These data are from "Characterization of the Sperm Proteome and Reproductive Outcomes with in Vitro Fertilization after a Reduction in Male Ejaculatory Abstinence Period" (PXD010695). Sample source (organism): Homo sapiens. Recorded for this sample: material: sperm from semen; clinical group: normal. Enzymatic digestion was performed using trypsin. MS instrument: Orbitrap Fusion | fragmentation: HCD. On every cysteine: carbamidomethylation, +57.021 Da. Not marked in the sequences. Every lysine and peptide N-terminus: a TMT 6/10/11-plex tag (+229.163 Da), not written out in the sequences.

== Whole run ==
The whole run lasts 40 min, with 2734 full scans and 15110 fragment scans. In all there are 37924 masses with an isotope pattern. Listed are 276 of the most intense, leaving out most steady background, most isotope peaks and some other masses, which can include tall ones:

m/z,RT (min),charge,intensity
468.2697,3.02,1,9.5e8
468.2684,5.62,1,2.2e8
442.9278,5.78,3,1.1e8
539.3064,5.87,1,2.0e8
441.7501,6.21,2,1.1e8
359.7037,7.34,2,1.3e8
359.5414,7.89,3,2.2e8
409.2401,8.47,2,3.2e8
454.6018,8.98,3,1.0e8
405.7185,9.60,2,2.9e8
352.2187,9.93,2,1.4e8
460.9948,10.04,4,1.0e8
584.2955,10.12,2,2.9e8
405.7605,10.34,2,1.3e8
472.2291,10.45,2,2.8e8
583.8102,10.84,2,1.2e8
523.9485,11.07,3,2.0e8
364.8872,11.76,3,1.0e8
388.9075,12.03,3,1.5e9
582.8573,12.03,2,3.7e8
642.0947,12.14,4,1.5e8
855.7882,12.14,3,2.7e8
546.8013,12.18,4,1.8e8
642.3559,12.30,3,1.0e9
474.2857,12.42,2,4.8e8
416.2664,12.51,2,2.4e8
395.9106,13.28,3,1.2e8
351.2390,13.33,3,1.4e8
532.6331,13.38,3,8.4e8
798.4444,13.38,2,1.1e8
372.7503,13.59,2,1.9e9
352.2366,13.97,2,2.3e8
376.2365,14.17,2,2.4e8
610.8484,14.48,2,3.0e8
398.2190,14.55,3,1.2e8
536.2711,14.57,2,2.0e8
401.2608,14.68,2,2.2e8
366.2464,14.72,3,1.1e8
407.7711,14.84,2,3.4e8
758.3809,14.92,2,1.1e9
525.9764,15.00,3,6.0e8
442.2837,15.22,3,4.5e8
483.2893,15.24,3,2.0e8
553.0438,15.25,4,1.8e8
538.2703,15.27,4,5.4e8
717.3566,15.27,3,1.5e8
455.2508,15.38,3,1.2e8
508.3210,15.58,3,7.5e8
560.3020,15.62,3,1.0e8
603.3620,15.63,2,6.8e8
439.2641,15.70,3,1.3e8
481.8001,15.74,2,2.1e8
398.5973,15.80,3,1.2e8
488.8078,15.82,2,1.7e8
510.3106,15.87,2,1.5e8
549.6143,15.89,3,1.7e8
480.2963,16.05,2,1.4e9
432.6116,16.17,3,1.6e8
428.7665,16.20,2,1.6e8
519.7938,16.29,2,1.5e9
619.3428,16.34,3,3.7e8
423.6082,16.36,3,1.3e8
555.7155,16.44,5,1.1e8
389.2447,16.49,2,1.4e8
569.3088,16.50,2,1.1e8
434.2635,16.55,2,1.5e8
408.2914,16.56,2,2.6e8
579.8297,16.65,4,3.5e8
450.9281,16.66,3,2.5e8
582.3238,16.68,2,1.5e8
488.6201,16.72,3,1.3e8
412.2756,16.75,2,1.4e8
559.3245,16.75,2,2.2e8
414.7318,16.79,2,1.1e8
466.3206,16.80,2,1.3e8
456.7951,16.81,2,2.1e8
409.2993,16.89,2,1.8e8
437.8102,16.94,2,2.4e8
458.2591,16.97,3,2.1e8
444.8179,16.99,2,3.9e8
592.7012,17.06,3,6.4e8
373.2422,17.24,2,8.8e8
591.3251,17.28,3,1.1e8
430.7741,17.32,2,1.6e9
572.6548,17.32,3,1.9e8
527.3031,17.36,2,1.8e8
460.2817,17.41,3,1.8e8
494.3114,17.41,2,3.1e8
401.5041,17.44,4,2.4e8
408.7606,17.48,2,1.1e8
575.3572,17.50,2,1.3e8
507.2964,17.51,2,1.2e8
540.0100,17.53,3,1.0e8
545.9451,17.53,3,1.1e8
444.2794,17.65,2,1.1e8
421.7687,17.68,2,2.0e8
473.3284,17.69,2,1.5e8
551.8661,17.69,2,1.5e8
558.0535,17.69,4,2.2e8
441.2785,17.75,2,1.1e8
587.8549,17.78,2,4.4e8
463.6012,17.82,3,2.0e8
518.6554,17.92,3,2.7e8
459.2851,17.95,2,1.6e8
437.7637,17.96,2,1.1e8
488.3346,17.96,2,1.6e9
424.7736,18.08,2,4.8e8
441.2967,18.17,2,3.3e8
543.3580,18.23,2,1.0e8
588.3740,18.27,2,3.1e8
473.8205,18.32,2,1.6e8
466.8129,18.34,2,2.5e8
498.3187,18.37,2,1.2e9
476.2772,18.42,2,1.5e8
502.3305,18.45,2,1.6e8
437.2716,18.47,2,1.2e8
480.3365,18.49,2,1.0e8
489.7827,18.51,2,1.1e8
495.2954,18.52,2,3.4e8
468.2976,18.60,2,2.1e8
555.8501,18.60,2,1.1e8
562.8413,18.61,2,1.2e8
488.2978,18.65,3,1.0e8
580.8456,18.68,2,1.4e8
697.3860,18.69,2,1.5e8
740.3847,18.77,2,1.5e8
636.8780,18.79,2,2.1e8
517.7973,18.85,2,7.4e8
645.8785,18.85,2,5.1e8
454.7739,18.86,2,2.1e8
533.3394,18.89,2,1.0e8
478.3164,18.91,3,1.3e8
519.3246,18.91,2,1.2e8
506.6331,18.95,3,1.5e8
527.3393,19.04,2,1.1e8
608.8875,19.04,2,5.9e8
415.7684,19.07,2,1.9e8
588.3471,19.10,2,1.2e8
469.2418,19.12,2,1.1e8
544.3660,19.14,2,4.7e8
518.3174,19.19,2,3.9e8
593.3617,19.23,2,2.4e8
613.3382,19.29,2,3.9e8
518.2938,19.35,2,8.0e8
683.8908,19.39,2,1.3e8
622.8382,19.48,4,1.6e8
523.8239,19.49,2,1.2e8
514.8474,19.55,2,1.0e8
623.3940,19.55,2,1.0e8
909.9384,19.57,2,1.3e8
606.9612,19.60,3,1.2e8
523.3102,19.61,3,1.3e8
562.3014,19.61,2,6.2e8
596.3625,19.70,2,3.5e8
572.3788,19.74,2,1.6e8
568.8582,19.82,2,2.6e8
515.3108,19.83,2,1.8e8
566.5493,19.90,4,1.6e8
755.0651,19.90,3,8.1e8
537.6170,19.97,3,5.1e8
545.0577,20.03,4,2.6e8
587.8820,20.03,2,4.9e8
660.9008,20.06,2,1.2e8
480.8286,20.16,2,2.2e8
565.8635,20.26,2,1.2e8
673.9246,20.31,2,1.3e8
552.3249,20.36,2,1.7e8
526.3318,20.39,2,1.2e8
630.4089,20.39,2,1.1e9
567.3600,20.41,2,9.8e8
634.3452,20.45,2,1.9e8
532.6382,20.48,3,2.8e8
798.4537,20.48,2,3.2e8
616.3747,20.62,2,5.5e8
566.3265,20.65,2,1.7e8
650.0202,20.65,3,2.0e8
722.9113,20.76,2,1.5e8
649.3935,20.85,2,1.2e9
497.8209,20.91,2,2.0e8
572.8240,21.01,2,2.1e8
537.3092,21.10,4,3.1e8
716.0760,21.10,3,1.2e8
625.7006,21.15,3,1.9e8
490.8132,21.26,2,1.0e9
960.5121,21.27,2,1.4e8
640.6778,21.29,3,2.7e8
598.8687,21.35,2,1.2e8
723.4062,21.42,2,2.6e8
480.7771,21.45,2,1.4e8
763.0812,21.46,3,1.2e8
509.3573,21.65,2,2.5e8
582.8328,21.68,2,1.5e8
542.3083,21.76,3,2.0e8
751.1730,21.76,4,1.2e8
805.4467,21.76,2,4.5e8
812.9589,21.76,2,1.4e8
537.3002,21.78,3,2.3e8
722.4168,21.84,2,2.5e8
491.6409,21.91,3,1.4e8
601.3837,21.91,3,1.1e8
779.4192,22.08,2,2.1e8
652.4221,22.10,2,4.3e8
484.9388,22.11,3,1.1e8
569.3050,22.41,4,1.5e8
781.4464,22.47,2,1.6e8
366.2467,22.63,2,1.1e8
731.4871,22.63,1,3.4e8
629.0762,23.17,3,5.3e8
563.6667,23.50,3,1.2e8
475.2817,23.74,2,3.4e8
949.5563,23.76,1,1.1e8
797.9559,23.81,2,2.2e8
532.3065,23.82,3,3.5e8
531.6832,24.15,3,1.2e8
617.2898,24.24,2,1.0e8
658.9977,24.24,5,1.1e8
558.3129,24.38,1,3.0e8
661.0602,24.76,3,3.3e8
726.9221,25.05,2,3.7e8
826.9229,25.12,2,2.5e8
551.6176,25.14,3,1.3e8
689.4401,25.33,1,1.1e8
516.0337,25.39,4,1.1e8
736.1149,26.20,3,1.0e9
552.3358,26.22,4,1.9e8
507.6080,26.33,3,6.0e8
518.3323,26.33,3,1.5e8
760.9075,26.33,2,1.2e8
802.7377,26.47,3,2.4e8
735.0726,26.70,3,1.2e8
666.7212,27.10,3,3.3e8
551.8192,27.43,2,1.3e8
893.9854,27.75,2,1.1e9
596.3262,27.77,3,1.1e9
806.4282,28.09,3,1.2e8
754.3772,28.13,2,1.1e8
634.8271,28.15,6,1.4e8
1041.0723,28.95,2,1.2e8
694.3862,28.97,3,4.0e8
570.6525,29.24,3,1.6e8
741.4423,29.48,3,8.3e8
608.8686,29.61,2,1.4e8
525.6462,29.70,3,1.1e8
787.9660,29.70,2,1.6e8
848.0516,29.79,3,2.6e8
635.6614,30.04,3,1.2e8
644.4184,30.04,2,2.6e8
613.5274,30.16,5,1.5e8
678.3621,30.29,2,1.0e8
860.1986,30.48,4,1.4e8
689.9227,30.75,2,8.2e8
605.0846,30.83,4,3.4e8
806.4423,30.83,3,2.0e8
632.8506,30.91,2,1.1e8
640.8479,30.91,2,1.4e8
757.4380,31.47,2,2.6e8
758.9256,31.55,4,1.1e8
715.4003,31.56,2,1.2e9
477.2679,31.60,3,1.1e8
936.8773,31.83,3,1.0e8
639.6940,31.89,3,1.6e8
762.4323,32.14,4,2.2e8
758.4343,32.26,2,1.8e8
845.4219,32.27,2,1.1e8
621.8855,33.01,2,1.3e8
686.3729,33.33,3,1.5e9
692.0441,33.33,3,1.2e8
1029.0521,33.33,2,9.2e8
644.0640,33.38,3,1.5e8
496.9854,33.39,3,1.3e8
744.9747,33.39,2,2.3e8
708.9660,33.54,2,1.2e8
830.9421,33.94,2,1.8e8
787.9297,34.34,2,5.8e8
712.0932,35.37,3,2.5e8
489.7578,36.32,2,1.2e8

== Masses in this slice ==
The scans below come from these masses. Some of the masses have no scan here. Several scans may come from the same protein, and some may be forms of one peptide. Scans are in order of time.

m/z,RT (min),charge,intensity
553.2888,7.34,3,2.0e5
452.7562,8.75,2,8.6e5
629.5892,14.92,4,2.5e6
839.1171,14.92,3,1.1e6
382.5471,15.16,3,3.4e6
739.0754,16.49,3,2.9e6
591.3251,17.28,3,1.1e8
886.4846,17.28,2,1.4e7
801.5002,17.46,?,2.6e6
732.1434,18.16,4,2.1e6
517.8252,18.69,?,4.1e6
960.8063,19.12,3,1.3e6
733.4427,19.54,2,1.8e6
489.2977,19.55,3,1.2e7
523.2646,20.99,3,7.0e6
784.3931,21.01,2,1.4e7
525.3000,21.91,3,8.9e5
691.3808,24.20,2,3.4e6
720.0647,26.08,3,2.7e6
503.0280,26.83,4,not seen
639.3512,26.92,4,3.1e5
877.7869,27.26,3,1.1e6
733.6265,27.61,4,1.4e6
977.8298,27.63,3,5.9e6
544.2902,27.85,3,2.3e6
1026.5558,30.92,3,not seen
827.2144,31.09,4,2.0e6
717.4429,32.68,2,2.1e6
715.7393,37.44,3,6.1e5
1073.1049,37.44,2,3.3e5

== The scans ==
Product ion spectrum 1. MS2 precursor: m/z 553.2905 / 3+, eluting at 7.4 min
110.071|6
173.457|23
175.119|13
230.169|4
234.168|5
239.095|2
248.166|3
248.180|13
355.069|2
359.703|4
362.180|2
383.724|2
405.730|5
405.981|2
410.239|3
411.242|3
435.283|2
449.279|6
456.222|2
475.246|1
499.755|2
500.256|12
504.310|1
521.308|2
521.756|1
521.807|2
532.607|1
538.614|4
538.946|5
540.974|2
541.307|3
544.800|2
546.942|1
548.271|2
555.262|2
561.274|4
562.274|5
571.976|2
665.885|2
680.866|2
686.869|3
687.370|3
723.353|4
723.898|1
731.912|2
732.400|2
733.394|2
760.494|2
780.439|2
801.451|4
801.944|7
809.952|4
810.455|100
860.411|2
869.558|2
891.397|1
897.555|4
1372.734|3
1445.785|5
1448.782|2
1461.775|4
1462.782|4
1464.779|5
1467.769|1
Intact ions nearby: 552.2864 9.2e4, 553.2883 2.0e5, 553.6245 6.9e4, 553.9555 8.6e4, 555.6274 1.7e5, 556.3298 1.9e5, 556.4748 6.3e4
Match: no confident match

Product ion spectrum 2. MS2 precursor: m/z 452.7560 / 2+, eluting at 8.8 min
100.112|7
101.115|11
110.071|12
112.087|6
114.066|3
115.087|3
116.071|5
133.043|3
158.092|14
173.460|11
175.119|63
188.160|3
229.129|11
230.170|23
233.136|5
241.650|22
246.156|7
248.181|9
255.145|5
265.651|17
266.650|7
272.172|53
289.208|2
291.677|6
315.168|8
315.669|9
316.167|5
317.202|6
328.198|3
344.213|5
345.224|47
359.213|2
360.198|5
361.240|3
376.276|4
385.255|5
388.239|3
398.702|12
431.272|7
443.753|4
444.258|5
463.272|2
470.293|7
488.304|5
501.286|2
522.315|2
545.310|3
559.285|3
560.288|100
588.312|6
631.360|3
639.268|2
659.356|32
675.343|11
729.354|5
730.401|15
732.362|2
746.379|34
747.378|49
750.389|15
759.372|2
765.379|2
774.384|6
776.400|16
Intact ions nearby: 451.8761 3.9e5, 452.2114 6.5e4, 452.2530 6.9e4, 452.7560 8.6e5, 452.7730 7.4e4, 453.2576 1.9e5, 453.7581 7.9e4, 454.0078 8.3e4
Match: SAGDVAR - fairly high, 95%
From: Protein WWC3 (WWC3, Q9ULE0)
Annotated peaks: 175.119 -> y1; 246.156 -> y2; 345.224 -> y3; 588.312 -> y6; 317.202 -> b1; 388.239 -> b2; 560.288 -> b4; 659.356 -> b5; 158.092 -> y1-17; 229.129 -> y2-17; 328.198 -> y3-17; 289.208 -> a1; 631.360 -> a5; 443.753 -> precursor-18^2; 112.087 -> imm(R-17); 230.170 -> whole tag

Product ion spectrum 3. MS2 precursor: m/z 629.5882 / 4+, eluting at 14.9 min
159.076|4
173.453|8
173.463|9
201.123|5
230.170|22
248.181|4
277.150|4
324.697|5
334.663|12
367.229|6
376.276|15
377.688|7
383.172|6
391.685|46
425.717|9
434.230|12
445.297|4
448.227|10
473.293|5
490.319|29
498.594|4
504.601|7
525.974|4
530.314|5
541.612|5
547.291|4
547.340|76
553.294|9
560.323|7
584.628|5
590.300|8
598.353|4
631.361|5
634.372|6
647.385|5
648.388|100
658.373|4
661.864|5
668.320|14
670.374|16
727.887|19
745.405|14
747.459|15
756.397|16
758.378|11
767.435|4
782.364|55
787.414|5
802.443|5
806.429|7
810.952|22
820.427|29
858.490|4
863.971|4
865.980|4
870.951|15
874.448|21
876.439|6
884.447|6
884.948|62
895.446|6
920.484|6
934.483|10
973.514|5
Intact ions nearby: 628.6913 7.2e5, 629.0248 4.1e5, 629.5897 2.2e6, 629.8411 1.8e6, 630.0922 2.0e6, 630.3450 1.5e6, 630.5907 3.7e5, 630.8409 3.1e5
Match: HADDNISKDGQEVTGNK - high, 99%
From: Rho GTPase-activating protein 6 (ARHGAP6, O43182)
Annotated peaks: 376.276 -> y1; 490.319 -> y2; 547.340 -> y3; 648.388 -> y4; 324.697 -> y4^2; 747.459 -> y5; 767.435 -> y10^2; 810.952 -> y11^2; 367.229 -> b1; 553.294 -> b3; 277.150 -> b3^2; 668.320 -> b4; 334.663 -> b4^2; 782.364 -> b5; 391.685 -> b5^2; 895.446 -> b6; 448.227 -> b6^2; 670.374 -> b8^2; 727.887 -> b9^2; 756.397 -> b10^2; 504.601 -> b10^3; 820.427 -> b11^2; 547.291 -> b11^3; 884.948 -> b12^2; 590.300 -> b12^3; 934.483 -> b13^2; 473.293 -> y2-17; 530.314 -> y3-17; 631.361 -> y4-17; 858.490 -> y6-18; 802.443 -> y11-17^2; 973.514 -> y14-17^2; 383.172 -> b5-17^2; 661.864 -> b8-17^2; 876.439 -> b12-17^2; 159.076 -> internal TG; 201.123 -> internal IS; 445.297 -> internal SK; 560.323 -> internal SKD; 658.373 -> internal KDGQ; 230.170 -> whole tag

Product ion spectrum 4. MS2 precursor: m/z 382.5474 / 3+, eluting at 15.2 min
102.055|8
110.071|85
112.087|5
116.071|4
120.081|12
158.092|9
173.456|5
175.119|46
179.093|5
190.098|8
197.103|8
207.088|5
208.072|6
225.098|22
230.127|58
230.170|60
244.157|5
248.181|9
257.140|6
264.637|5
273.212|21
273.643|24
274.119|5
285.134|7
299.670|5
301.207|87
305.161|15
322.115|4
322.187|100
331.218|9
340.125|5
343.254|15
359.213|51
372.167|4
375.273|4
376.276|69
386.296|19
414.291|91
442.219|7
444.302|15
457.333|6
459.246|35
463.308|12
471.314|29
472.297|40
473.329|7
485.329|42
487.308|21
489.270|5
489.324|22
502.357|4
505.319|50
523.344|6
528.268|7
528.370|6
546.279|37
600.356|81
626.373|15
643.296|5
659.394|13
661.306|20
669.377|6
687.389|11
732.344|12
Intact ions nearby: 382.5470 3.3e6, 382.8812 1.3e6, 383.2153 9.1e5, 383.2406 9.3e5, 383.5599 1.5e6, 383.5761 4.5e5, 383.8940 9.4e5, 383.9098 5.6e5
Match: ALADSHFR - high, 99%
From: 2-oxoglutarate and iron-dependent oxygenase JMJD4 (JMJD4, Q9H9V9)
Annotated peaks: 175.119 -> y1; 322.187 -> y2; 459.246 -> y3; 230.127 -> y3^2; 546.279 -> y4; 273.643 -> y4^2; 661.306 -> y5; 732.344 -> y6; 301.207 -> b1; 414.291 -> b2; 485.329 -> b3; 600.356 -> b4; 687.389 -> b5; 158.092 -> y1-17; 305.161 -> y2-17; 442.219 -> y3-17; 528.268 -> y4-18; 264.637 -> y4-18^2; 643.296 -> y5-18; 669.377 -> b5-18; 273.212 -> a1; 386.296 -> a2; 457.333 -> a3; 659.394 -> a5; 197.103 -> internal SH-28; 207.088 -> internal SH-18; 225.098 -> internal SH; 257.140 -> internal HF-28; 285.134 -> internal HF; 322.115 -> internal DSH-18; 340.125 -> internal DSH; 372.167 -> internal SHF; 110.071 -> imm(H); 112.087 -> imm(R-17); 120.081 -> imm(F); 230.170 -> whole tag

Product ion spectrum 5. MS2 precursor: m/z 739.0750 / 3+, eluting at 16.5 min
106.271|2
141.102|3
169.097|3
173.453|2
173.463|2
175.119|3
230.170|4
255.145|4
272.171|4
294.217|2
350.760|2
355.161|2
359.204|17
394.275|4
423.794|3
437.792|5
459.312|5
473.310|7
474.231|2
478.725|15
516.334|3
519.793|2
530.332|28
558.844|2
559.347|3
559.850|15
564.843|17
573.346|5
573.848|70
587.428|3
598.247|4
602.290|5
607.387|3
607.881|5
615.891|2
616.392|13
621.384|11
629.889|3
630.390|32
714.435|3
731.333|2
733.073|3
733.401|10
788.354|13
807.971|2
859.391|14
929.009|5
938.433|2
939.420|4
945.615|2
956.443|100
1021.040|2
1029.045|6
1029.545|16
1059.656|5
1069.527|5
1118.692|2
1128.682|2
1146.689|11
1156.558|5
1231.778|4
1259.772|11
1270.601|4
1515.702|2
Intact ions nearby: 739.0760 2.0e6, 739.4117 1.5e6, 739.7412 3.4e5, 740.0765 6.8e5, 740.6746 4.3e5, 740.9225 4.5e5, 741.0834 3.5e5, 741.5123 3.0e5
Match: KLSSANSLPAGEQDSPR - high, 99%
From: Rho GTPase-activating protein 6 (ARHGAP6, O43182)
Annotated peaks: 175.119 -> y1; 272.171 -> y2; 359.204 -> y3; 474.231 -> y4; 602.290 -> y5; 731.333 -> y6; 788.354 -> y7; 859.391 -> y8; 956.443 -> y9; 478.725 -> y9^2; 1069.527 -> y10; 1156.558 -> y11; 1270.601 -> y12; 1515.702 -> y15; 587.428 -> b1; 294.217 -> b1^2; 350.760 -> b2^2; 394.275 -> b3^2; 437.792 -> b4^2; 945.615 -> b5; 473.310 -> b5^2; 1059.656 -> b6; 530.332 -> b6^2; 1146.689 -> b7; 573.848 -> b7^2; 1259.772 -> b8; 630.390 -> b8^2; 714.435 -> b10^2; 929.009 -> b14^2; 255.145 -> y2-17; 938.433 -> y9-18; 939.420 -> y9-17; 1128.682 -> b7-18; 564.843 -> b7-18^2; 621.384 -> b8-18^2; 1118.692 -> a7; 1231.778 -> a8; 733.073 -> precursor-18^3; 733.401 -> precursor-17^3; 141.102 -> internal PA-28; 169.097 -> internal PA; 355.161 -> internal PAGE; 598.247 -> internal PAGEQD; 230.170 -> whole tag

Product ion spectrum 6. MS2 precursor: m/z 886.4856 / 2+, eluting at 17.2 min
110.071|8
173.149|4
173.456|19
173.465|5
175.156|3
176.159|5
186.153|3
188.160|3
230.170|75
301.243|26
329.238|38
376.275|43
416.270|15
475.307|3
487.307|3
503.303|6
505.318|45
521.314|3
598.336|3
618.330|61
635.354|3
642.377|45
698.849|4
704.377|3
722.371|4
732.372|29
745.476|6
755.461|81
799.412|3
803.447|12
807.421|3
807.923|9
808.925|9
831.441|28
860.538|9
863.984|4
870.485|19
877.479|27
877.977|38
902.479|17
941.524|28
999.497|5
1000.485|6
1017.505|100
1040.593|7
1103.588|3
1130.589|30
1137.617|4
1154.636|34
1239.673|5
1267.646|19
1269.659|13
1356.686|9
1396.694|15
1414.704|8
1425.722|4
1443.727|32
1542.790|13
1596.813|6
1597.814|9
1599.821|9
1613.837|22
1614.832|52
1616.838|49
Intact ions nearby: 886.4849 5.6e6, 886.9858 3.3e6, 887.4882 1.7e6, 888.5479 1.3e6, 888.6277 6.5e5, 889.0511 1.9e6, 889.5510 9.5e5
Match: VSSDNVADLHEK - high, 99%
From: Proteasome subunit beta type-5 (PSMB5, P28074)
Annotated peaks: 376.275 -> y1; 505.318 -> y2; 642.377 -> y3; 755.461 -> y4; 870.485 -> y5; 941.524 -> y6; 1040.593 -> y7; 1154.636 -> y8; 1269.659 -> y9; 1356.686 -> y10; 1443.727 -> y11; 722.371 -> y11^2; 329.238 -> b1; 416.270 -> b2; 503.303 -> b3; 618.330 -> b4; 732.372 -> b5; 831.441 -> b6; 902.479 -> b7; 1017.505 -> b8; 1130.589 -> b9; 1267.646 -> b10; 1396.694 -> b11; 698.849 -> b11^2; 487.307 -> y2-18; 1137.617 -> y8-17; 1425.722 -> y11-18; 999.497 -> b8-18; 1000.485 -> b8-17; 301.243 -> a1; 475.307 -> a3; 704.377 -> a5; 803.447 -> a6; 877.479 -> precursor-18^2; 877.977 -> precursor-17^2; 110.071 -> imm(H); 230.170 -> whole tag

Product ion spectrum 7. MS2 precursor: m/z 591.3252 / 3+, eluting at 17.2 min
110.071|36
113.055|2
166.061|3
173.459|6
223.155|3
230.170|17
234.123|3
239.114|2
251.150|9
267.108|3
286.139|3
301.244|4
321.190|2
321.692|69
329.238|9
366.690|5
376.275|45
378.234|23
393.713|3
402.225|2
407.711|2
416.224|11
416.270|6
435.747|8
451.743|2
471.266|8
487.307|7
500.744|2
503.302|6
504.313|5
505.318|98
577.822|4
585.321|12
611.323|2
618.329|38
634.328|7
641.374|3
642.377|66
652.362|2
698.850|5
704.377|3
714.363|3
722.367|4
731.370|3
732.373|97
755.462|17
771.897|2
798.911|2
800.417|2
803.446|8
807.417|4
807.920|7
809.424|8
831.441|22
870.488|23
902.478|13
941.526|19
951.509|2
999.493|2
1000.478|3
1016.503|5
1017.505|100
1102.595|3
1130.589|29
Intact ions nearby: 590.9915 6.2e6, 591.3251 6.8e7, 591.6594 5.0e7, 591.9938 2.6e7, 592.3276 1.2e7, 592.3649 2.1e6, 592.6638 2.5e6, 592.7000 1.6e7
The same neutral mass as scan 6, at another charge and at about the same time. Recurring here: scan 6's b11^2, y1, y2, y3, y4, y5, y6 and y11^2.
Match: VSSDNVADLHEK - high, 99%
From: Proteasome subunit beta type-5 (PSMB5, P28074)
Annotated peaks: 376.275 -> y1; 505.318 -> y2; 642.377 -> y3; 321.692 -> y3^2; 755.462 -> y4; 378.234 -> y4^2; 870.488 -> y5; 435.747 -> y5^2; 941.526 -> y6; 471.266 -> y6^2; 577.822 -> y8^2; 722.367 -> y11^2; 329.238 -> b1; 416.270 -> b2; 503.302 -> b3; 618.329 -> b4; 732.373 -> b5; 831.441 -> b6; 902.478 -> b7; 1017.505 -> b8; 1130.589 -> b9; 634.328 -> b10^2; 698.850 -> b11^2; 487.307 -> y2-18; 714.363 -> b5-18; 999.493 -> b8-18; 1000.478 -> b8-17; 301.244 -> a1; 704.377 -> a5; 803.446 -> a6; 1102.595 -> a9; 585.321 -> precursor-18^3; 223.155 -> internal LH-28; 239.114 -> internal HE-28; 251.150 -> internal LH; 267.108 -> internal HE; 286.139 -> internal VAD; 110.071 -> imm(H); 230.170 -> whole tag

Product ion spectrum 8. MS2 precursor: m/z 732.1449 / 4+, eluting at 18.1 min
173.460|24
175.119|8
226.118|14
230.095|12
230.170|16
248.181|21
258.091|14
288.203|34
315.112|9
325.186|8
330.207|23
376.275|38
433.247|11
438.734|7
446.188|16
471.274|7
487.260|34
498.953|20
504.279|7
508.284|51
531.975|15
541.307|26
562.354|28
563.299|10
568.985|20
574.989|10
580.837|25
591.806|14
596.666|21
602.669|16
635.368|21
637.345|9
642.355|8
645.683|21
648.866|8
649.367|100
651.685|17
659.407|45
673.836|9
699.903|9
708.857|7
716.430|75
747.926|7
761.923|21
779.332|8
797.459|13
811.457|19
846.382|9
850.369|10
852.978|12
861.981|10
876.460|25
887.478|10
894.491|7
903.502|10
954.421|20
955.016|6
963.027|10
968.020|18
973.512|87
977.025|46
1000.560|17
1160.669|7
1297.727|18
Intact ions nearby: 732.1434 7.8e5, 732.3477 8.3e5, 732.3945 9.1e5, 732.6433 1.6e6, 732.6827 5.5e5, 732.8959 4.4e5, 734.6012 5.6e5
Match: SQATKGEHPQVTTEPCGPWK - high, 99%
From: Transmembrane protein 89 (TMEM89, A2RUT3)
Annotated peaks: 376.275 -> y1; 562.354 -> y2; 659.407 -> y3; 330.207 -> y3^2; 716.430 -> y4; 876.460 -> y5; 438.734 -> y5^2; 973.512 -> y6; 487.260 -> y6^2; 1160.669 -> b7; 580.837 -> b7^2; 1297.727 -> b8; 649.367 -> b8^2; 433.247 -> b8^3; 761.923 -> b10^2; 508.284 -> b10^3; 811.457 -> b11^2; 541.307 -> b11^3; 861.981 -> b12^2; 574.989 -> b12^3; 977.025 -> b14^2; 651.685 -> b14^3; 852.978 -> b12-18^2; 903.502 -> b13-18^2; 968.020 -> b14-18^2; 226.118 -> internal PQ; 230.095 -> internal PC-28; 258.091 -> internal PC; 315.112 -> internal PCG; 325.186 -> internal PQV; 230.170 -> whole tag

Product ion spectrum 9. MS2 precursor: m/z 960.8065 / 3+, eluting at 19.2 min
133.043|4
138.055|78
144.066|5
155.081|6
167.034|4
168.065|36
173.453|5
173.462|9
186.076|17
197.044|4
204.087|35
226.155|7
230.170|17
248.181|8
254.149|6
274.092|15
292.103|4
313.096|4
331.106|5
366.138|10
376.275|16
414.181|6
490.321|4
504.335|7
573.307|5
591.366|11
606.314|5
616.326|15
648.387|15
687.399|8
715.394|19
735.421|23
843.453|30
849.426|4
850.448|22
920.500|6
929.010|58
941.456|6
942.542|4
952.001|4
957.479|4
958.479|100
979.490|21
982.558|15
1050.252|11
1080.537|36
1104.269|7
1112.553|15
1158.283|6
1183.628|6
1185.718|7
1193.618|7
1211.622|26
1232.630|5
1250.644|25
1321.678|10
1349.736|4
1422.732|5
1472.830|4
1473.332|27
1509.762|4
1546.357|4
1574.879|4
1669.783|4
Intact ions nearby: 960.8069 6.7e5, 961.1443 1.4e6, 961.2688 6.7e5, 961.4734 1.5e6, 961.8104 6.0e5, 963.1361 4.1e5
Match: NTGNVQDPGVCSTAGLTEDSGSQK - high, 99%
From: Uncharacterized protein SPEM3 (SPEM3, A0A1B0GUW6)
Annotated peaks: 376.275 -> y1; 504.335 -> y2; 591.366 -> y3; 648.387 -> y4; 735.421 -> y5; 850.448 -> y6; 979.490 -> y7; 1080.537 -> y8; 1193.618 -> y9; 1250.644 -> y10; 1321.678 -> y11; 1422.732 -> y12; 1509.762 -> y13; 1669.783 -> y14; 616.326 -> b4; 715.394 -> b5; 843.453 -> b6; 958.479 -> b7; 1112.553 -> b9; 1211.622 -> b10; 1232.630 -> y10-18; 941.456 -> b7-17; 687.399 -> a5; 1183.628 -> a10; 155.081 -> internal PG; 254.149 -> internal PGV; 414.181 -> internal PGVC; 133.043 -> imm(C(cam)); 230.170 -> whole tag

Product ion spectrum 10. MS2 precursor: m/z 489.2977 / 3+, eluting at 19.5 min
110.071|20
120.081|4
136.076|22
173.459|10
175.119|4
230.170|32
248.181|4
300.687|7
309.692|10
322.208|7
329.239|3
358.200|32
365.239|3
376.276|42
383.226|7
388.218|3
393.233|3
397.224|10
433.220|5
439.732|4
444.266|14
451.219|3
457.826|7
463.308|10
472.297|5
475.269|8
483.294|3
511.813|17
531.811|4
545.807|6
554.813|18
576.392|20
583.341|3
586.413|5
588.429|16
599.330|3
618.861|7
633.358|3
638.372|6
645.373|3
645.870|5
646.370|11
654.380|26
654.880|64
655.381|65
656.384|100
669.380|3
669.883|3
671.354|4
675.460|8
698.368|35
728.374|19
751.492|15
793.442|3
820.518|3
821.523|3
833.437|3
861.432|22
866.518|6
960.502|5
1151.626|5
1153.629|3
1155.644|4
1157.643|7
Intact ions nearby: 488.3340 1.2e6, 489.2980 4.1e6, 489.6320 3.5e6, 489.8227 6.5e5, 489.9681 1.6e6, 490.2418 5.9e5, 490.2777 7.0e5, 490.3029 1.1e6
Match: VDRDYVLK - high, 99%
From: Protein HTATIP2 (HTATIP2, Q9BUP3)
Annotated peaks: 376.276 -> y1; 588.429 -> y3; 751.492 -> y4; 866.518 -> y5; 511.813 -> y6^2; 329.239 -> b1; 444.266 -> b2; 300.687 -> b3^2; 358.200 -> b4^2; 439.732 -> b5^2; 545.807 -> b7^2; 583.341 -> b3-17; 698.368 -> b4-17; 861.432 -> b5-17; 960.502 -> b6-17; 483.294 -> precursor-18^3; 136.076 -> imm(Y); 230.170 -> whole tag

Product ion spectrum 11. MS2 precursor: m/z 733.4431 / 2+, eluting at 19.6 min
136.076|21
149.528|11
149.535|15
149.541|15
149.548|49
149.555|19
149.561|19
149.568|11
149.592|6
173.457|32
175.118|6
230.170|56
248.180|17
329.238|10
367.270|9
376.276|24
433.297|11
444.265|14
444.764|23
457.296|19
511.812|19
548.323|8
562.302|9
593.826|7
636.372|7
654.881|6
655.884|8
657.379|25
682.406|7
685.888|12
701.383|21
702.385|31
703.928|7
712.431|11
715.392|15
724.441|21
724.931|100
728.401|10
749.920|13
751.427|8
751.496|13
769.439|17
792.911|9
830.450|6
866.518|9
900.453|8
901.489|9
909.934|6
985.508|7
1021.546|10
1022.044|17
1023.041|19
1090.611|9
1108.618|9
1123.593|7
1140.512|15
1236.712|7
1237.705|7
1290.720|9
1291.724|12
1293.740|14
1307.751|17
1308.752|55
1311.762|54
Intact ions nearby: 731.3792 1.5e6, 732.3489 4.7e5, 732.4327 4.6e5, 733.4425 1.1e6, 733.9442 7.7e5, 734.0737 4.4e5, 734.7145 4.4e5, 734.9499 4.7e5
Same neutral mass as scan 10, in a different charge state and at about the same time. Shared peaks include that scan's b1, b2, y1, y4, y5 and y6^2.
Match: VDRDYVLK - high, 98%
From: Protein HTATIP2 (HTATIP2, Q9BUP3)
Annotated peaks: 376.276 -> y1; 751.496 -> y4; 866.518 -> y5; 511.812 -> y6^2; 329.238 -> b1; 444.265 -> b2; 715.392 -> b4; 1090.611 -> b7; 724.441 -> precursor-18^2; 724.931 -> precursor-17^2; 136.076 -> imm(Y); 230.170 -> whole tag

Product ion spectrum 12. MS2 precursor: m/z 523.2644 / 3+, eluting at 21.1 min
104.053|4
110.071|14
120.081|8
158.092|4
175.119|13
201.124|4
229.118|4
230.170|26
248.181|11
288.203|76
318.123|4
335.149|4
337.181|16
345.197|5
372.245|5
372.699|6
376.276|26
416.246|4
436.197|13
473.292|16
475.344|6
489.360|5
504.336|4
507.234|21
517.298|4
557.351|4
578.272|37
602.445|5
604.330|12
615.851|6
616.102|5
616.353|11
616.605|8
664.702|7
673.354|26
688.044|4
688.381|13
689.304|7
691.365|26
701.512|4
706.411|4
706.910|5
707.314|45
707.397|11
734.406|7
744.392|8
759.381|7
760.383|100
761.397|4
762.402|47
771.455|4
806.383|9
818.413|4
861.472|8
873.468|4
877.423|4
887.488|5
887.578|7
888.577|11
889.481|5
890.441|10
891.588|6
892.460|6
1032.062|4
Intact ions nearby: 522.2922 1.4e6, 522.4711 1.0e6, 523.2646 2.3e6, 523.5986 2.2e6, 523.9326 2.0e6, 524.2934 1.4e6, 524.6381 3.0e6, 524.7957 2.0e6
Match: AATMSAVEAATCR - high, 99%
From: Pyrroline-5-carboxylate reductase 3 (PYCR3, Q53H96)
Annotated peaks: 175.119 -> y1; 335.149 -> y2; 436.197 -> y3; 507.234 -> y4; 578.272 -> y5; 707.314 -> y6; 806.383 -> y7; 877.423 -> y8; 372.245 -> b2; 473.292 -> b3; 604.330 -> b4; 691.365 -> b5; 762.402 -> b6; 861.472 -> b7; 158.092 -> y1-17; 318.123 -> y2-17; 689.304 -> y6-18; 673.354 -> b5-18; 744.392 -> b6-18; 734.406 -> a6; 104.053 -> imm(M); 230.170 -> whole tag

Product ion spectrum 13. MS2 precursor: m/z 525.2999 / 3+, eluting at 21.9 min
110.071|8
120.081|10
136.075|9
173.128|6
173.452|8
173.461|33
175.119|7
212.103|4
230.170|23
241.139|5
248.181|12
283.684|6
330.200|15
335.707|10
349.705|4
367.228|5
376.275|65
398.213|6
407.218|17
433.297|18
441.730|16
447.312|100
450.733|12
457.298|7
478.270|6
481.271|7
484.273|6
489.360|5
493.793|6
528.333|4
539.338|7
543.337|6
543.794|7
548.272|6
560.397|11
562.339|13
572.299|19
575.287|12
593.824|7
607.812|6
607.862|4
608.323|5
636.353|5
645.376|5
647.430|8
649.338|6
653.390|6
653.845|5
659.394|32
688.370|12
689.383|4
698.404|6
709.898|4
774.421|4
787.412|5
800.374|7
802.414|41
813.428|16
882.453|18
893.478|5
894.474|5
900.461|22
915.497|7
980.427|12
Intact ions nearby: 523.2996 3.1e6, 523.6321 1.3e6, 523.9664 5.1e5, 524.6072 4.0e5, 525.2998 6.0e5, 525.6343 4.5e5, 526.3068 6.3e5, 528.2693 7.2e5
Match: SEELNLPEGK - high, 99%
From: Unconventional myosin-XVIIIa (MYO18A, Q92614)
Annotated peaks: 376.275 -> y1; 433.297 -> y2; 562.339 -> y3; 659.394 -> y4; 330.200 -> y4^2; 575.287 -> b3; 688.370 -> b4; 802.414 -> b5; 915.497 -> b6; 774.421 -> a5; 230.170 -> whole tag

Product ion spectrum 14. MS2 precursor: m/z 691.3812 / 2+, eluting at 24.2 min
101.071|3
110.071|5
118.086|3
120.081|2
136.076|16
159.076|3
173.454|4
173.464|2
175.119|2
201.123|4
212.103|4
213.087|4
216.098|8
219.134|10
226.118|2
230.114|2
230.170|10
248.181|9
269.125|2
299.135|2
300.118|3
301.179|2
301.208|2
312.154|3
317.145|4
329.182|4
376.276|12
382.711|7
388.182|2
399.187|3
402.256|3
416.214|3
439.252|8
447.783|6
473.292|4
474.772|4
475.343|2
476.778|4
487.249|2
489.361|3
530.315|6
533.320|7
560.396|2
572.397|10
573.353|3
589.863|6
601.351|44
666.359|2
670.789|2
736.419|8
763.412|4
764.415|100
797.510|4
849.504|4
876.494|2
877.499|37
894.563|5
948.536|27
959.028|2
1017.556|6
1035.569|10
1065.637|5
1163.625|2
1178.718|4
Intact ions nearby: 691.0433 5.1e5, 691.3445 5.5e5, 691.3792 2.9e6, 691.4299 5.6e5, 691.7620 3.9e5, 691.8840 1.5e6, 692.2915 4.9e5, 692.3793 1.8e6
Match: ATAGAYIASQTV - high, 99%
From: Proteasome subunit beta type-5 (PSMB5, P28074)
Annotated peaks: 118.086 -> y1; 219.134 -> y2; 301.208 -> b1; 402.256 -> b2; 473.292 -> b3; 530.315 -> b4; 601.351 -> b5; 764.415 -> b6; 877.499 -> b7; 948.536 -> b8; 1035.569 -> b9; 1163.625 -> b10; 201.123 -> y2-18; 329.182 -> y3-18; 416.214 -> y4-18; 487.249 -> y5-18; 1017.556 -> b9-18; 573.353 -> a5; 736.419 -> a6; 849.504 -> a7; 159.076 -> internal AS; 212.103 -> internal QT-18; 216.098 -> internal SQ; 230.114 -> internal QT; 299.135 -> internal SQT-18; 317.145 -> internal SQT; 388.182 -> internal ASQT; 101.071 -> imm(Q); 136.076 -> imm(Y); 230.170 -> whole tag

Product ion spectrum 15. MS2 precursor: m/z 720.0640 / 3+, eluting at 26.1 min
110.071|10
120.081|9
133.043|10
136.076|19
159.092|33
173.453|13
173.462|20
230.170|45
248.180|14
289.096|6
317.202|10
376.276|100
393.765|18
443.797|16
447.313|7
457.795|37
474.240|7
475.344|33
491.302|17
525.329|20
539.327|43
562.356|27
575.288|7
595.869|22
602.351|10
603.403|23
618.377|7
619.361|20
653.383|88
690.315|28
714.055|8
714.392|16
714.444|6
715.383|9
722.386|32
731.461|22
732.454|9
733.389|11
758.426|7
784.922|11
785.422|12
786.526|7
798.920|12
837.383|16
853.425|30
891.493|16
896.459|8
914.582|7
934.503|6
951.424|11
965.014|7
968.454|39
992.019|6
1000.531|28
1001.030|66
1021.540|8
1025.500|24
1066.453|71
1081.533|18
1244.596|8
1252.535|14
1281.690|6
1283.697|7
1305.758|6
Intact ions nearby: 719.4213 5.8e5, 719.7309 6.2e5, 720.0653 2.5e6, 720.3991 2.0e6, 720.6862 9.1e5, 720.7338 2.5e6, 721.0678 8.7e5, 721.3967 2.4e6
Match: KAQQYLDMCWK - high, 99%
From: Formin-binding protein 1-like (FNBP1L, Q5T0N5)
Annotated peaks: 376.276 -> y1; 562.356 -> y2; 722.386 -> y3; 853.425 -> y4; 968.454 -> y5; 1081.533 -> y6; 1244.596 -> y7; 786.526 -> b3; 393.765 -> b3^2; 914.582 -> b4; 457.795 -> b4^2; 539.327 -> b5^2; 595.869 -> b6^2; 1305.758 -> b7; 653.383 -> b7^2; 798.920 -> b9^2; 951.424 -> y5-17; 714.055 -> precursor-18^3; 714.392 -> precursor-17^3; 133.043 -> imm(C(cam)); 136.076 -> imm(Y); 159.092 -> imm(W); 230.170 -> whole tag
Apparently also in the isolation window: SLSESYELSSDLQDK, 3+, precursor 720.38. Ions: 491.302 -> y2; 619.361 -> y3; 733.389 -> b5; 896.459 -> b6; 934.503 -> y6; 1021.540 -> y7; 1025.500 -> b7

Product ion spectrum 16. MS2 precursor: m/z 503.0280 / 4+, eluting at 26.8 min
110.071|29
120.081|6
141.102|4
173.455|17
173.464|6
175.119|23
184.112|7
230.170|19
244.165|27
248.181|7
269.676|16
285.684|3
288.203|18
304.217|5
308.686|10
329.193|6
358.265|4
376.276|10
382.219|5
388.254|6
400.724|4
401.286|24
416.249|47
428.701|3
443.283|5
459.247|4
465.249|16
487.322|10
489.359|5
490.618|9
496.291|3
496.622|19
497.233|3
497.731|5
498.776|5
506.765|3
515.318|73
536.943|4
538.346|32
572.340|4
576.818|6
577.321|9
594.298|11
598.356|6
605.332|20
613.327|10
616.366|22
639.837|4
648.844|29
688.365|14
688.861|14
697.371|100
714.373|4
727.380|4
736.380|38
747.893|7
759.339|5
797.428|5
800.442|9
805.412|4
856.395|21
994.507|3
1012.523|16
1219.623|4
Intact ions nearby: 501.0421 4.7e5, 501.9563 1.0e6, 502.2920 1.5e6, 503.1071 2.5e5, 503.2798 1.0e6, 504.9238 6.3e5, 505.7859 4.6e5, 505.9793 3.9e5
Match: WVTPAGRPDFDHLLR - high, 99%
From: 2-oxoglutarate and iron-dependent oxygenase JMJD4 (JMJD4, Q9H9V9)
Annotated peaks: 175.119 -> y1; 288.203 -> y2; 401.286 -> y3; 538.346 -> y4; 269.676 -> y4^2; 800.442 -> y6; 400.724 -> y6^2; 1012.523 -> y8; 506.765 -> y8^2; 613.327 -> y10^2; 648.844 -> y11^2; 697.371 -> y12^2; 465.249 -> y12^3; 747.893 -> y13^2; 797.428 -> y14^2; 416.249 -> b1; 515.318 -> b2; 616.366 -> b3; 605.332 -> b9^2; 736.380 -> b11^2; 536.943 -> b12^3; 994.507 -> y8-18; 639.837 -> y11-18^2; 688.365 -> y12-18^2; 688.861 -> y12-17^2; 598.356 -> b3-18; 727.380 -> b11-18^2; 388.254 -> a1; 487.322 -> a2; 498.776 -> precursor-17^4; 382.219 -> internal PAGR; 594.298 -> internal PAGRPD; 110.071 -> imm(H); 120.081 -> imm(F); 230.170 -> whole tag

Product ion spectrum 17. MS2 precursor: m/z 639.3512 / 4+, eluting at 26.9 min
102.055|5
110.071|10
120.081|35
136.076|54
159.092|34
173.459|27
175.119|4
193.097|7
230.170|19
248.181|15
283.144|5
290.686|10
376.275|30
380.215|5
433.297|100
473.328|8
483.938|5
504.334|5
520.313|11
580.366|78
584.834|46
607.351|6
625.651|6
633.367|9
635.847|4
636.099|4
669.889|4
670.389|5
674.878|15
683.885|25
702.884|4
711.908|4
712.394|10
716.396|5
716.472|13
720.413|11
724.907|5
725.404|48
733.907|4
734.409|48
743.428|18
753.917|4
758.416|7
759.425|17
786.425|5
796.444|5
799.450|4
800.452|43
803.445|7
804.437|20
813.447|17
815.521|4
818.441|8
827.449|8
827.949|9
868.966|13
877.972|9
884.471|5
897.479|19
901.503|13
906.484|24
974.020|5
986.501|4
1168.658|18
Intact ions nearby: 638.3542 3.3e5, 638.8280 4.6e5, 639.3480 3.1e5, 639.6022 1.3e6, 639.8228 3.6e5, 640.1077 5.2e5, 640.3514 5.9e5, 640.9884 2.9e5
Match: EKPPEEPTTWTGYFGK - high, 99%
From: WD repeat domain phosphoinositide-interacting protein 2 (WIPI2, Q9Y4P8)
Annotated peaks: 376.275 -> y1; 433.297 -> y2; 580.366 -> y3; 290.686 -> y3^2; 743.428 -> y4; 800.452 -> y5; 901.503 -> y6; 716.472 -> b2; 520.313 -> b5^2; 1168.658 -> b6; 584.834 -> b6^2; 633.367 -> b7^2; 683.885 -> b8^2; 734.409 -> b9^2; 827.449 -> b10^2; 877.972 -> b11^2; 906.484 -> b12^2; 884.471 -> y6-17; 674.878 -> b8-18^2; 725.404 -> b9-18^2; 818.441 -> b10-18^2; 868.966 -> b11-18^2; 897.479 -> b12-18^2; 102.055 -> imm(E); 120.081 -> imm(F); 136.076 -> imm(Y); 159.092 -> imm(W); 230.170 -> whole tag; 827.949 -> b10^2 iso1

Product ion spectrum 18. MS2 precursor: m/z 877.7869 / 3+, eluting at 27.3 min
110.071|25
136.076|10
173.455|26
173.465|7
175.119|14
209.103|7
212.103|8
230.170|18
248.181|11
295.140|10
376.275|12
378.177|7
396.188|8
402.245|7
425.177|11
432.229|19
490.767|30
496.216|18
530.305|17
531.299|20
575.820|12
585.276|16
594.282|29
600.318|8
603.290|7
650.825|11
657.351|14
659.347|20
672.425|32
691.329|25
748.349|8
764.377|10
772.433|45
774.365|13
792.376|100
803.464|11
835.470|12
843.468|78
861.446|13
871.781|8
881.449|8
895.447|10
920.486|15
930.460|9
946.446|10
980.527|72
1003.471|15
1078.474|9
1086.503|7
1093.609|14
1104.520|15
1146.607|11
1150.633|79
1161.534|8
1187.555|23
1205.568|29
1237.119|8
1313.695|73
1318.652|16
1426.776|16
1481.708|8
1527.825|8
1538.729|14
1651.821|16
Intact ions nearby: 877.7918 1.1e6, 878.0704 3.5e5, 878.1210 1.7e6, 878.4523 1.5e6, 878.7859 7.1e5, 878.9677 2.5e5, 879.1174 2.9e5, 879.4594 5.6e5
Match: SDVCTPGGTTIYGLHALEQGGLR - high, 99%
From: Pyrroline-5-carboxylate reductase 3 (PYCR3, Q53H96)
Annotated peaks: 175.119 -> y1; 402.245 -> y4; 530.305 -> y5; 659.347 -> y6; 772.433 -> y7; 843.468 -> y8; 980.527 -> y9; 490.767 -> y9^2; 1093.609 -> y10; 1150.633 -> y11; 575.820 -> y11^2; 1313.695 -> y12; 657.351 -> y12^2; 1426.776 -> y13; 1527.825 -> y14; 920.486 -> y18^2; 432.229 -> b2; 531.299 -> b3; 691.329 -> b4; 792.376 -> b5; 946.446 -> b7; 1003.471 -> b8; 1104.520 -> b9; 1205.568 -> b10; 1318.652 -> b11; 1481.708 -> b12; 1538.729 -> b13; 1651.821 -> b14; 930.460 -> b16^2; 774.365 -> b5-18; 1086.503 -> b9-18; 1187.555 -> b10-18; 764.377 -> a5; 871.781 -> precursor-18^3; 209.103 -> internal HA; 212.103 -> internal PGG; 110.071 -> imm(H); 136.076 -> imm(Y); 230.170 -> whole tag

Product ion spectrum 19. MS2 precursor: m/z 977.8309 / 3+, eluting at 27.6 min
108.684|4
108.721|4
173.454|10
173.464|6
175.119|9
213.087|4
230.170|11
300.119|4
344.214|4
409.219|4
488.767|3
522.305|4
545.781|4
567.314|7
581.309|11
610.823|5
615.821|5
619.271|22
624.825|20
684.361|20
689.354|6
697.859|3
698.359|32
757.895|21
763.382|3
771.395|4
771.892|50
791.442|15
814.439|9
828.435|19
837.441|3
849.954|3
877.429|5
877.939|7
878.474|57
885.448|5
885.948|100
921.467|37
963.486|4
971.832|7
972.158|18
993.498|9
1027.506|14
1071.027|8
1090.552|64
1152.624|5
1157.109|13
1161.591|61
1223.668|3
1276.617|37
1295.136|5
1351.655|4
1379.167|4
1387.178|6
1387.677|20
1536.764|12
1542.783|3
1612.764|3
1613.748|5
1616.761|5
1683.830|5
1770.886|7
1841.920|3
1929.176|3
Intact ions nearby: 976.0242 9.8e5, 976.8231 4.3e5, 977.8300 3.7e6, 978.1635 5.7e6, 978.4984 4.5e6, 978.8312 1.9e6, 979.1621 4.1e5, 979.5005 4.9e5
Match: NCDKGQSFFIDAPDSPATLAYR - high, 99%
From: Cytosolic Fe-S cluster assembly factor NUBP1 (NUBP1, P53384)
Annotated peaks: 175.119 -> y1; 409.219 -> y3; 522.305 -> y4; 791.442 -> y7; 878.474 -> y8; 993.498 -> y9; 1090.552 -> y10; 545.781 -> y10^2; 1276.617 -> y12; 1536.764 -> y14; 1683.830 -> y15; 1157.109 -> y19^2; 344.214 -> b1; 619.271 -> b3; 488.767 -> b4^2; 581.309 -> b6^2; 624.825 -> b7^2; 698.359 -> b8^2; 1542.783 -> b9; 771.892 -> b9^2; 828.435 -> b10^2; 1770.886 -> b11; 885.948 -> b11^2; 1841.920 -> b12; 921.467 -> b12^2; 1027.506 -> b14^2; 1071.027 -> b15^2; 615.821 -> b7-18^2; 689.354 -> b8-18^2; 763.382 -> b9-17^2; 877.429 -> b11-17^2; 971.832 -> precursor-18^3; 972.158 -> precursor-17^3; 213.087 -> internal PD; 300.119 -> internal PDS; 230.170 -> whole tag

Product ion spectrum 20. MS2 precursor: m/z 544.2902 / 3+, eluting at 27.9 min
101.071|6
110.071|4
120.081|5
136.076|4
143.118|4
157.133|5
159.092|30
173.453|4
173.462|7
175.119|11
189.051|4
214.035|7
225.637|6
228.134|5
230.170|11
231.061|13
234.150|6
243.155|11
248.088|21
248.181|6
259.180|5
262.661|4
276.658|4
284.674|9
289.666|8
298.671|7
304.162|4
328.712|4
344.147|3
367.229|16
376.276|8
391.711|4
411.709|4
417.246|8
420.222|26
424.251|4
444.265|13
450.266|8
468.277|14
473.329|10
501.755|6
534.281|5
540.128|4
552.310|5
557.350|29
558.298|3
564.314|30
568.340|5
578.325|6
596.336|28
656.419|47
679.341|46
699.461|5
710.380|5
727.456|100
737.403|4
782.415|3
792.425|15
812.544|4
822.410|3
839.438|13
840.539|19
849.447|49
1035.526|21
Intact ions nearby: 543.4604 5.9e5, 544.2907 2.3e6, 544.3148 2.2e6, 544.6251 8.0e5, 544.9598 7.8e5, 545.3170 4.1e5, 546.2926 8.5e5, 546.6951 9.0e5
Match: HTQWGIDFLER - high, 99%
From: Formin-binding protein 1-like (FNBP1L, Q5T0N5)
Annotated peaks: 175.119 -> y1; 304.162 -> y2; 417.246 -> y3; 564.314 -> y4; 679.341 -> y5; 792.425 -> y6; 849.447 -> y7; 1035.526 -> y8; 367.229 -> b1; 468.277 -> b2; 596.336 -> b3; 298.671 -> b3^2; 782.415 -> b4; 391.711 -> b4^2; 839.438 -> b5; 420.222 -> b5^2; 534.281 -> b7^2; 450.266 -> b2-18; 225.637 -> b2-18^2; 578.325 -> b3-18; 289.666 -> b3-18^2; 822.410 -> b5-17; 411.709 -> b5-17^2; 568.340 -> a3; 101.071 -> imm(Q); 110.071 -> imm(H); 120.081 -> imm(F); 159.092 -> imm(W); 230.170 -> whole tag

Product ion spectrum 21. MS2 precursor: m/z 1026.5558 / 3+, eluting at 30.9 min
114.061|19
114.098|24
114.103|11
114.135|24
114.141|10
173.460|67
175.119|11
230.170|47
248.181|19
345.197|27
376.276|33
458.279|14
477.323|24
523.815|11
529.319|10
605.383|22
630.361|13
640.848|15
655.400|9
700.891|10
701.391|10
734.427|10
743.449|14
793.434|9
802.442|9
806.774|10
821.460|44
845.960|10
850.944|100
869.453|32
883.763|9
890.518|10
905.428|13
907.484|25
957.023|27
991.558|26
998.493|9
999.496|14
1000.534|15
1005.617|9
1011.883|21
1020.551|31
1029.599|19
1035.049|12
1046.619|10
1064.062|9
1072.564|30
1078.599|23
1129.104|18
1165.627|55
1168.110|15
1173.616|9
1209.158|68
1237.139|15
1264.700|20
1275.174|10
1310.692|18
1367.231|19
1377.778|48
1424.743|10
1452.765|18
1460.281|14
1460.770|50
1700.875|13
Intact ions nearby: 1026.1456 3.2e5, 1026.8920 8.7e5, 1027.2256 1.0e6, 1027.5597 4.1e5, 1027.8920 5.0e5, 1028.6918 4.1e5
Match: DLATLFRPQEGQDLVSSGISEQTK - high, 99%
From: Uncharacterized protein SPEM3 (SPEM3, A0A1B0GUW6)
Annotated peaks: 376.276 -> y1; 477.323 -> y2; 605.383 -> y3; 734.427 -> y4; 821.460 -> y5; 991.558 -> y7; 1078.599 -> y8; 1165.627 -> y9; 1264.700 -> y10; 1377.778 -> y11; 1168.110 -> y19^2; 1275.174 -> y21^2; 1310.692 -> y22^2; 1367.231 -> y23^2; 345.197 -> b1; 458.279 -> b2; 529.319 -> b3; 630.361 -> b4; 743.449 -> b5; 890.518 -> b6; 1046.619 -> b7; 523.815 -> b7^2; 700.891 -> b10^2; 793.434 -> b12^2; 1700.875 -> b13; 850.944 -> b13^2; 907.484 -> b14^2; 957.023 -> b15^2; 1000.534 -> b16^2; 1072.564 -> b18^2; 1129.104 -> b19^2; 1237.139 -> b21^2; 1029.599 -> b7-17; 1035.049 -> b17-18^2; 1064.062 -> b18-17^2; 1020.551 -> precursor-18^3; 230.170 -> whole tag; 701.391 -> b10^2 iso1

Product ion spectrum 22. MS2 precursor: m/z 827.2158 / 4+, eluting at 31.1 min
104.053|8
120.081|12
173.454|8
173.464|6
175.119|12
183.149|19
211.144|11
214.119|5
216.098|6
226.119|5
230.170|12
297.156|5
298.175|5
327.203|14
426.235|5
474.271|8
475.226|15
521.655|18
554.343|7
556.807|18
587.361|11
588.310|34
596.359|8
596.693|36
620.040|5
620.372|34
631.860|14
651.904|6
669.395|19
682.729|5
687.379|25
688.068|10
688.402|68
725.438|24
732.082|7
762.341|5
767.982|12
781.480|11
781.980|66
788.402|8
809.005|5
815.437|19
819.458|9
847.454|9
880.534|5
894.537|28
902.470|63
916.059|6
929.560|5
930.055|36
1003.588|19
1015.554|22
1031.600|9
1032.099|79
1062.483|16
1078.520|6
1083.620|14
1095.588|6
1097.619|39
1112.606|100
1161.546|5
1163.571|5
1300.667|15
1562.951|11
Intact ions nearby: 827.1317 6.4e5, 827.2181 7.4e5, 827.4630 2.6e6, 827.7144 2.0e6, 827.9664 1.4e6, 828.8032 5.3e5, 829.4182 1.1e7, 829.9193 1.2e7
Match: NKDKEFIPQAFGMPLSQVIANDR - high, 99%
From: Rho GTPase-activating protein 6 (ARHGAP6, O43182)
Annotated peaks: 175.119 -> y1; 475.226 -> y4; 588.310 -> y5; 687.379 -> y6; 815.437 -> y7; 902.470 -> y8; 1015.554 -> y9; 1112.606 -> y10; 556.807 -> y10^2; 1300.667 -> y12; 651.904 -> b5^2; 725.438 -> b6^2; 1562.951 -> b7; 781.980 -> b7^2; 521.655 -> b7^3; 894.537 -> b9^2; 596.693 -> b9^3; 930.055 -> b10^2; 620.372 -> b10^3; 1003.588 -> b11^2; 669.395 -> b11^3; 1032.099 -> b12^2; 688.402 -> b12^3; 1097.619 -> b13^2; 732.082 -> b13^3; 1095.588 -> y10-17; 183.149 -> internal IP-28; 211.144 -> internal IP; 216.098 -> internal SQ; 226.119 -> internal PQ; 297.156 -> internal PQA; 298.175 -> internal PLS; 426.235 -> internal PLSQ; 104.053 -> imm(M); 120.081 -> imm(F); 230.170 -> whole tag

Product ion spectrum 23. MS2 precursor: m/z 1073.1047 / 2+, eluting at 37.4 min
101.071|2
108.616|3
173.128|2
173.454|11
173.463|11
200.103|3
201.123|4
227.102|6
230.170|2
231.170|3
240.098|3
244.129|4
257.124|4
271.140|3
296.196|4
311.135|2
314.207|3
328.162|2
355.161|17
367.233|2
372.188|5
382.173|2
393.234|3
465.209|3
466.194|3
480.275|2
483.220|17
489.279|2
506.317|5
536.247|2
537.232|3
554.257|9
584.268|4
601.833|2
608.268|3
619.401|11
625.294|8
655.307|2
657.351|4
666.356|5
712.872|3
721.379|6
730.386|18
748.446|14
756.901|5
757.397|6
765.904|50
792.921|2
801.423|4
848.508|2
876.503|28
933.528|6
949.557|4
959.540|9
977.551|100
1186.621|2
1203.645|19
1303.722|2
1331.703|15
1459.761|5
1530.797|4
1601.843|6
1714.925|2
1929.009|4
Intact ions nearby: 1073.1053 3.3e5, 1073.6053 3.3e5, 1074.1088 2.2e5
Match: YLLEQTPEQQAAILSLV - high, 99%
From: Interferon regulatory factor 9 (IRF9, Q00978)
Annotated peaks: 231.170 -> y2; 393.234 -> b1; 506.317 -> b2; 619.401 -> b3; 748.446 -> b4; 876.503 -> b5; 977.551 -> b6; 1203.645 -> b8; 1331.703 -> b9; 1459.761 -> b10; 1530.797 -> b11; 1601.843 -> b12; 1714.925 -> b13; 959.540 -> b6-18; 1186.621 -> b8-17; 848.508 -> a5; 949.557 -> a6; 173.128 -> internal LS-28; 200.103 -> internal QA; 201.123 -> internal LS; 227.102 -> internal PE; 257.124 -> internal QQ; 271.140 -> internal QAA; 296.196 -> internal ILS-18; 314.207 -> internal ILS; 328.162 -> internal QQA; 355.161 -> internal PEQ; 483.220 -> internal PEQQ; 554.257 -> internal PEQQA; 625.294 -> internal PEQQAA; 101.071 -> imm(Q); 230.170 -> whole tag

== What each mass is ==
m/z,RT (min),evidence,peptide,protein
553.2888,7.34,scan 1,unassigned,-
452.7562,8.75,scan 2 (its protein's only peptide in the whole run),SAGDVAR,WWC3 (rests on one peptide)
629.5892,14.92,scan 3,HADDNISKDGQEVTGNK,ARHGAP6
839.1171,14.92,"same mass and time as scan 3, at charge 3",HADDNISKDGQEVTGNK,ARHGAP6
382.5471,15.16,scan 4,ALADSHFR,JMJD4
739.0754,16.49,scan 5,KLSSANSLPAGEQDSPR,ARHGAP6
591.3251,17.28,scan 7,VSSDNVADLHEK,PSMB5
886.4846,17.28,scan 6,VSSDNVADLHEK,PSMB5
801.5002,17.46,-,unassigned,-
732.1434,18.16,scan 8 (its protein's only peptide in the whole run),SQATKGEHPQVTTEPCGPWK,TMEM89 (rests on one peptide)
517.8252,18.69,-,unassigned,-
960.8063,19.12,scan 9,NTGNVQDPGVCSTAGLTEDSGSQK,SPEM3
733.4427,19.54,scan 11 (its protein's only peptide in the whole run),VDRDYVLK,HTATIP2 (rests on one peptide)
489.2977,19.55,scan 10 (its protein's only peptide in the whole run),VDRDYVLK,HTATIP2 (rests on one peptide)
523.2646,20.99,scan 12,AATMSAVEAATCR,PYCR3
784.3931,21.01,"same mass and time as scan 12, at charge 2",AATMSAVEAATCR,PYCR3
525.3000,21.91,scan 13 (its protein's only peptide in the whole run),SEELNLPEGK,MYO18A (rests on one peptide)
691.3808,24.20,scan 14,ATAGAYIASQTV,PSMB5
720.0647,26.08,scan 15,KAQQYLDMCWK,FNBP1L
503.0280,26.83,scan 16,WVTPAGRPDFDHLLR,JMJD4
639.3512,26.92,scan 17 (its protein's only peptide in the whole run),EKPPEEPTTWTGYFGK,WIPI2 (rests on one peptide)
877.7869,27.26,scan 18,SDVCTPGGTTIYGLHALEQGGLR,PYCR3
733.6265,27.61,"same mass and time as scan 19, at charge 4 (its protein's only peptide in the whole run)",NCDKGQSFFIDAPDSPATLAYR,NUBP1 (rests on one peptide)
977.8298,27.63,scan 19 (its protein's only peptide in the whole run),NCDKGQSFFIDAPDSPATLAYR,NUBP1 (rests on one peptide)
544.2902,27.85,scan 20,HTQWGIDFLER,FNBP1L
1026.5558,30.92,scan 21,DLATLFRPQEGQDLVSSGISEQTK,SPEM3
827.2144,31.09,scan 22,NKDKEFIPQAFGMPLSQVIANDR,ARHGAP6
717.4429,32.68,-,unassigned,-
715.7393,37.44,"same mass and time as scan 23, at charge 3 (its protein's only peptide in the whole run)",YLLEQTPEQQAAILSLV,IRF9 (rests on one peptide)
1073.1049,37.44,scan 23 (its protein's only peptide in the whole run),YLLEQTPEQQAAILSLV,IRF9 (rests on one peptide)

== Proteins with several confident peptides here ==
- Scans 3, 5 and 22: 3 peptides of Rho GTPase-activating protein 6 (ARHGAP6, O43182). These scans cover residues 270-292, 532-548 and 925-941 of its 974 residues.
- Scans 4 and 16: 2 peptides of 2-oxoglutarate and iron-dependent oxygenase JMJD4 (JMJD4, Q9H9V9). These scans cover residues 7-14 and 71-85 of its 417 residues.
- Scans 6, 7 and 14: 2 peptides of Proteasome subunit beta type-5 (PSMB5, P28074). These scans cover residues 79-90 and 246-257 of its 263 residues.
- Scans 9 and 21: 2 peptides of Uncharacterized protein SPEM3 (SPEM3, A0A1B0GUW6). These scans cover residues 475-498 and 845-868 of its 1196 residues.
- Scans 12 and 18: 2 peptides of Pyrroline-5-carboxylate reductase 3 (PYCR3, Q53H96). These scans cover residues 232-267 of its 274 residues.
- Scans 15 and 20: 2 peptides of Formin-binding protein 1-like (FNBP1L, Q5T0N5). These scans cover residues 17-27 and 121-131 of its 605 residues.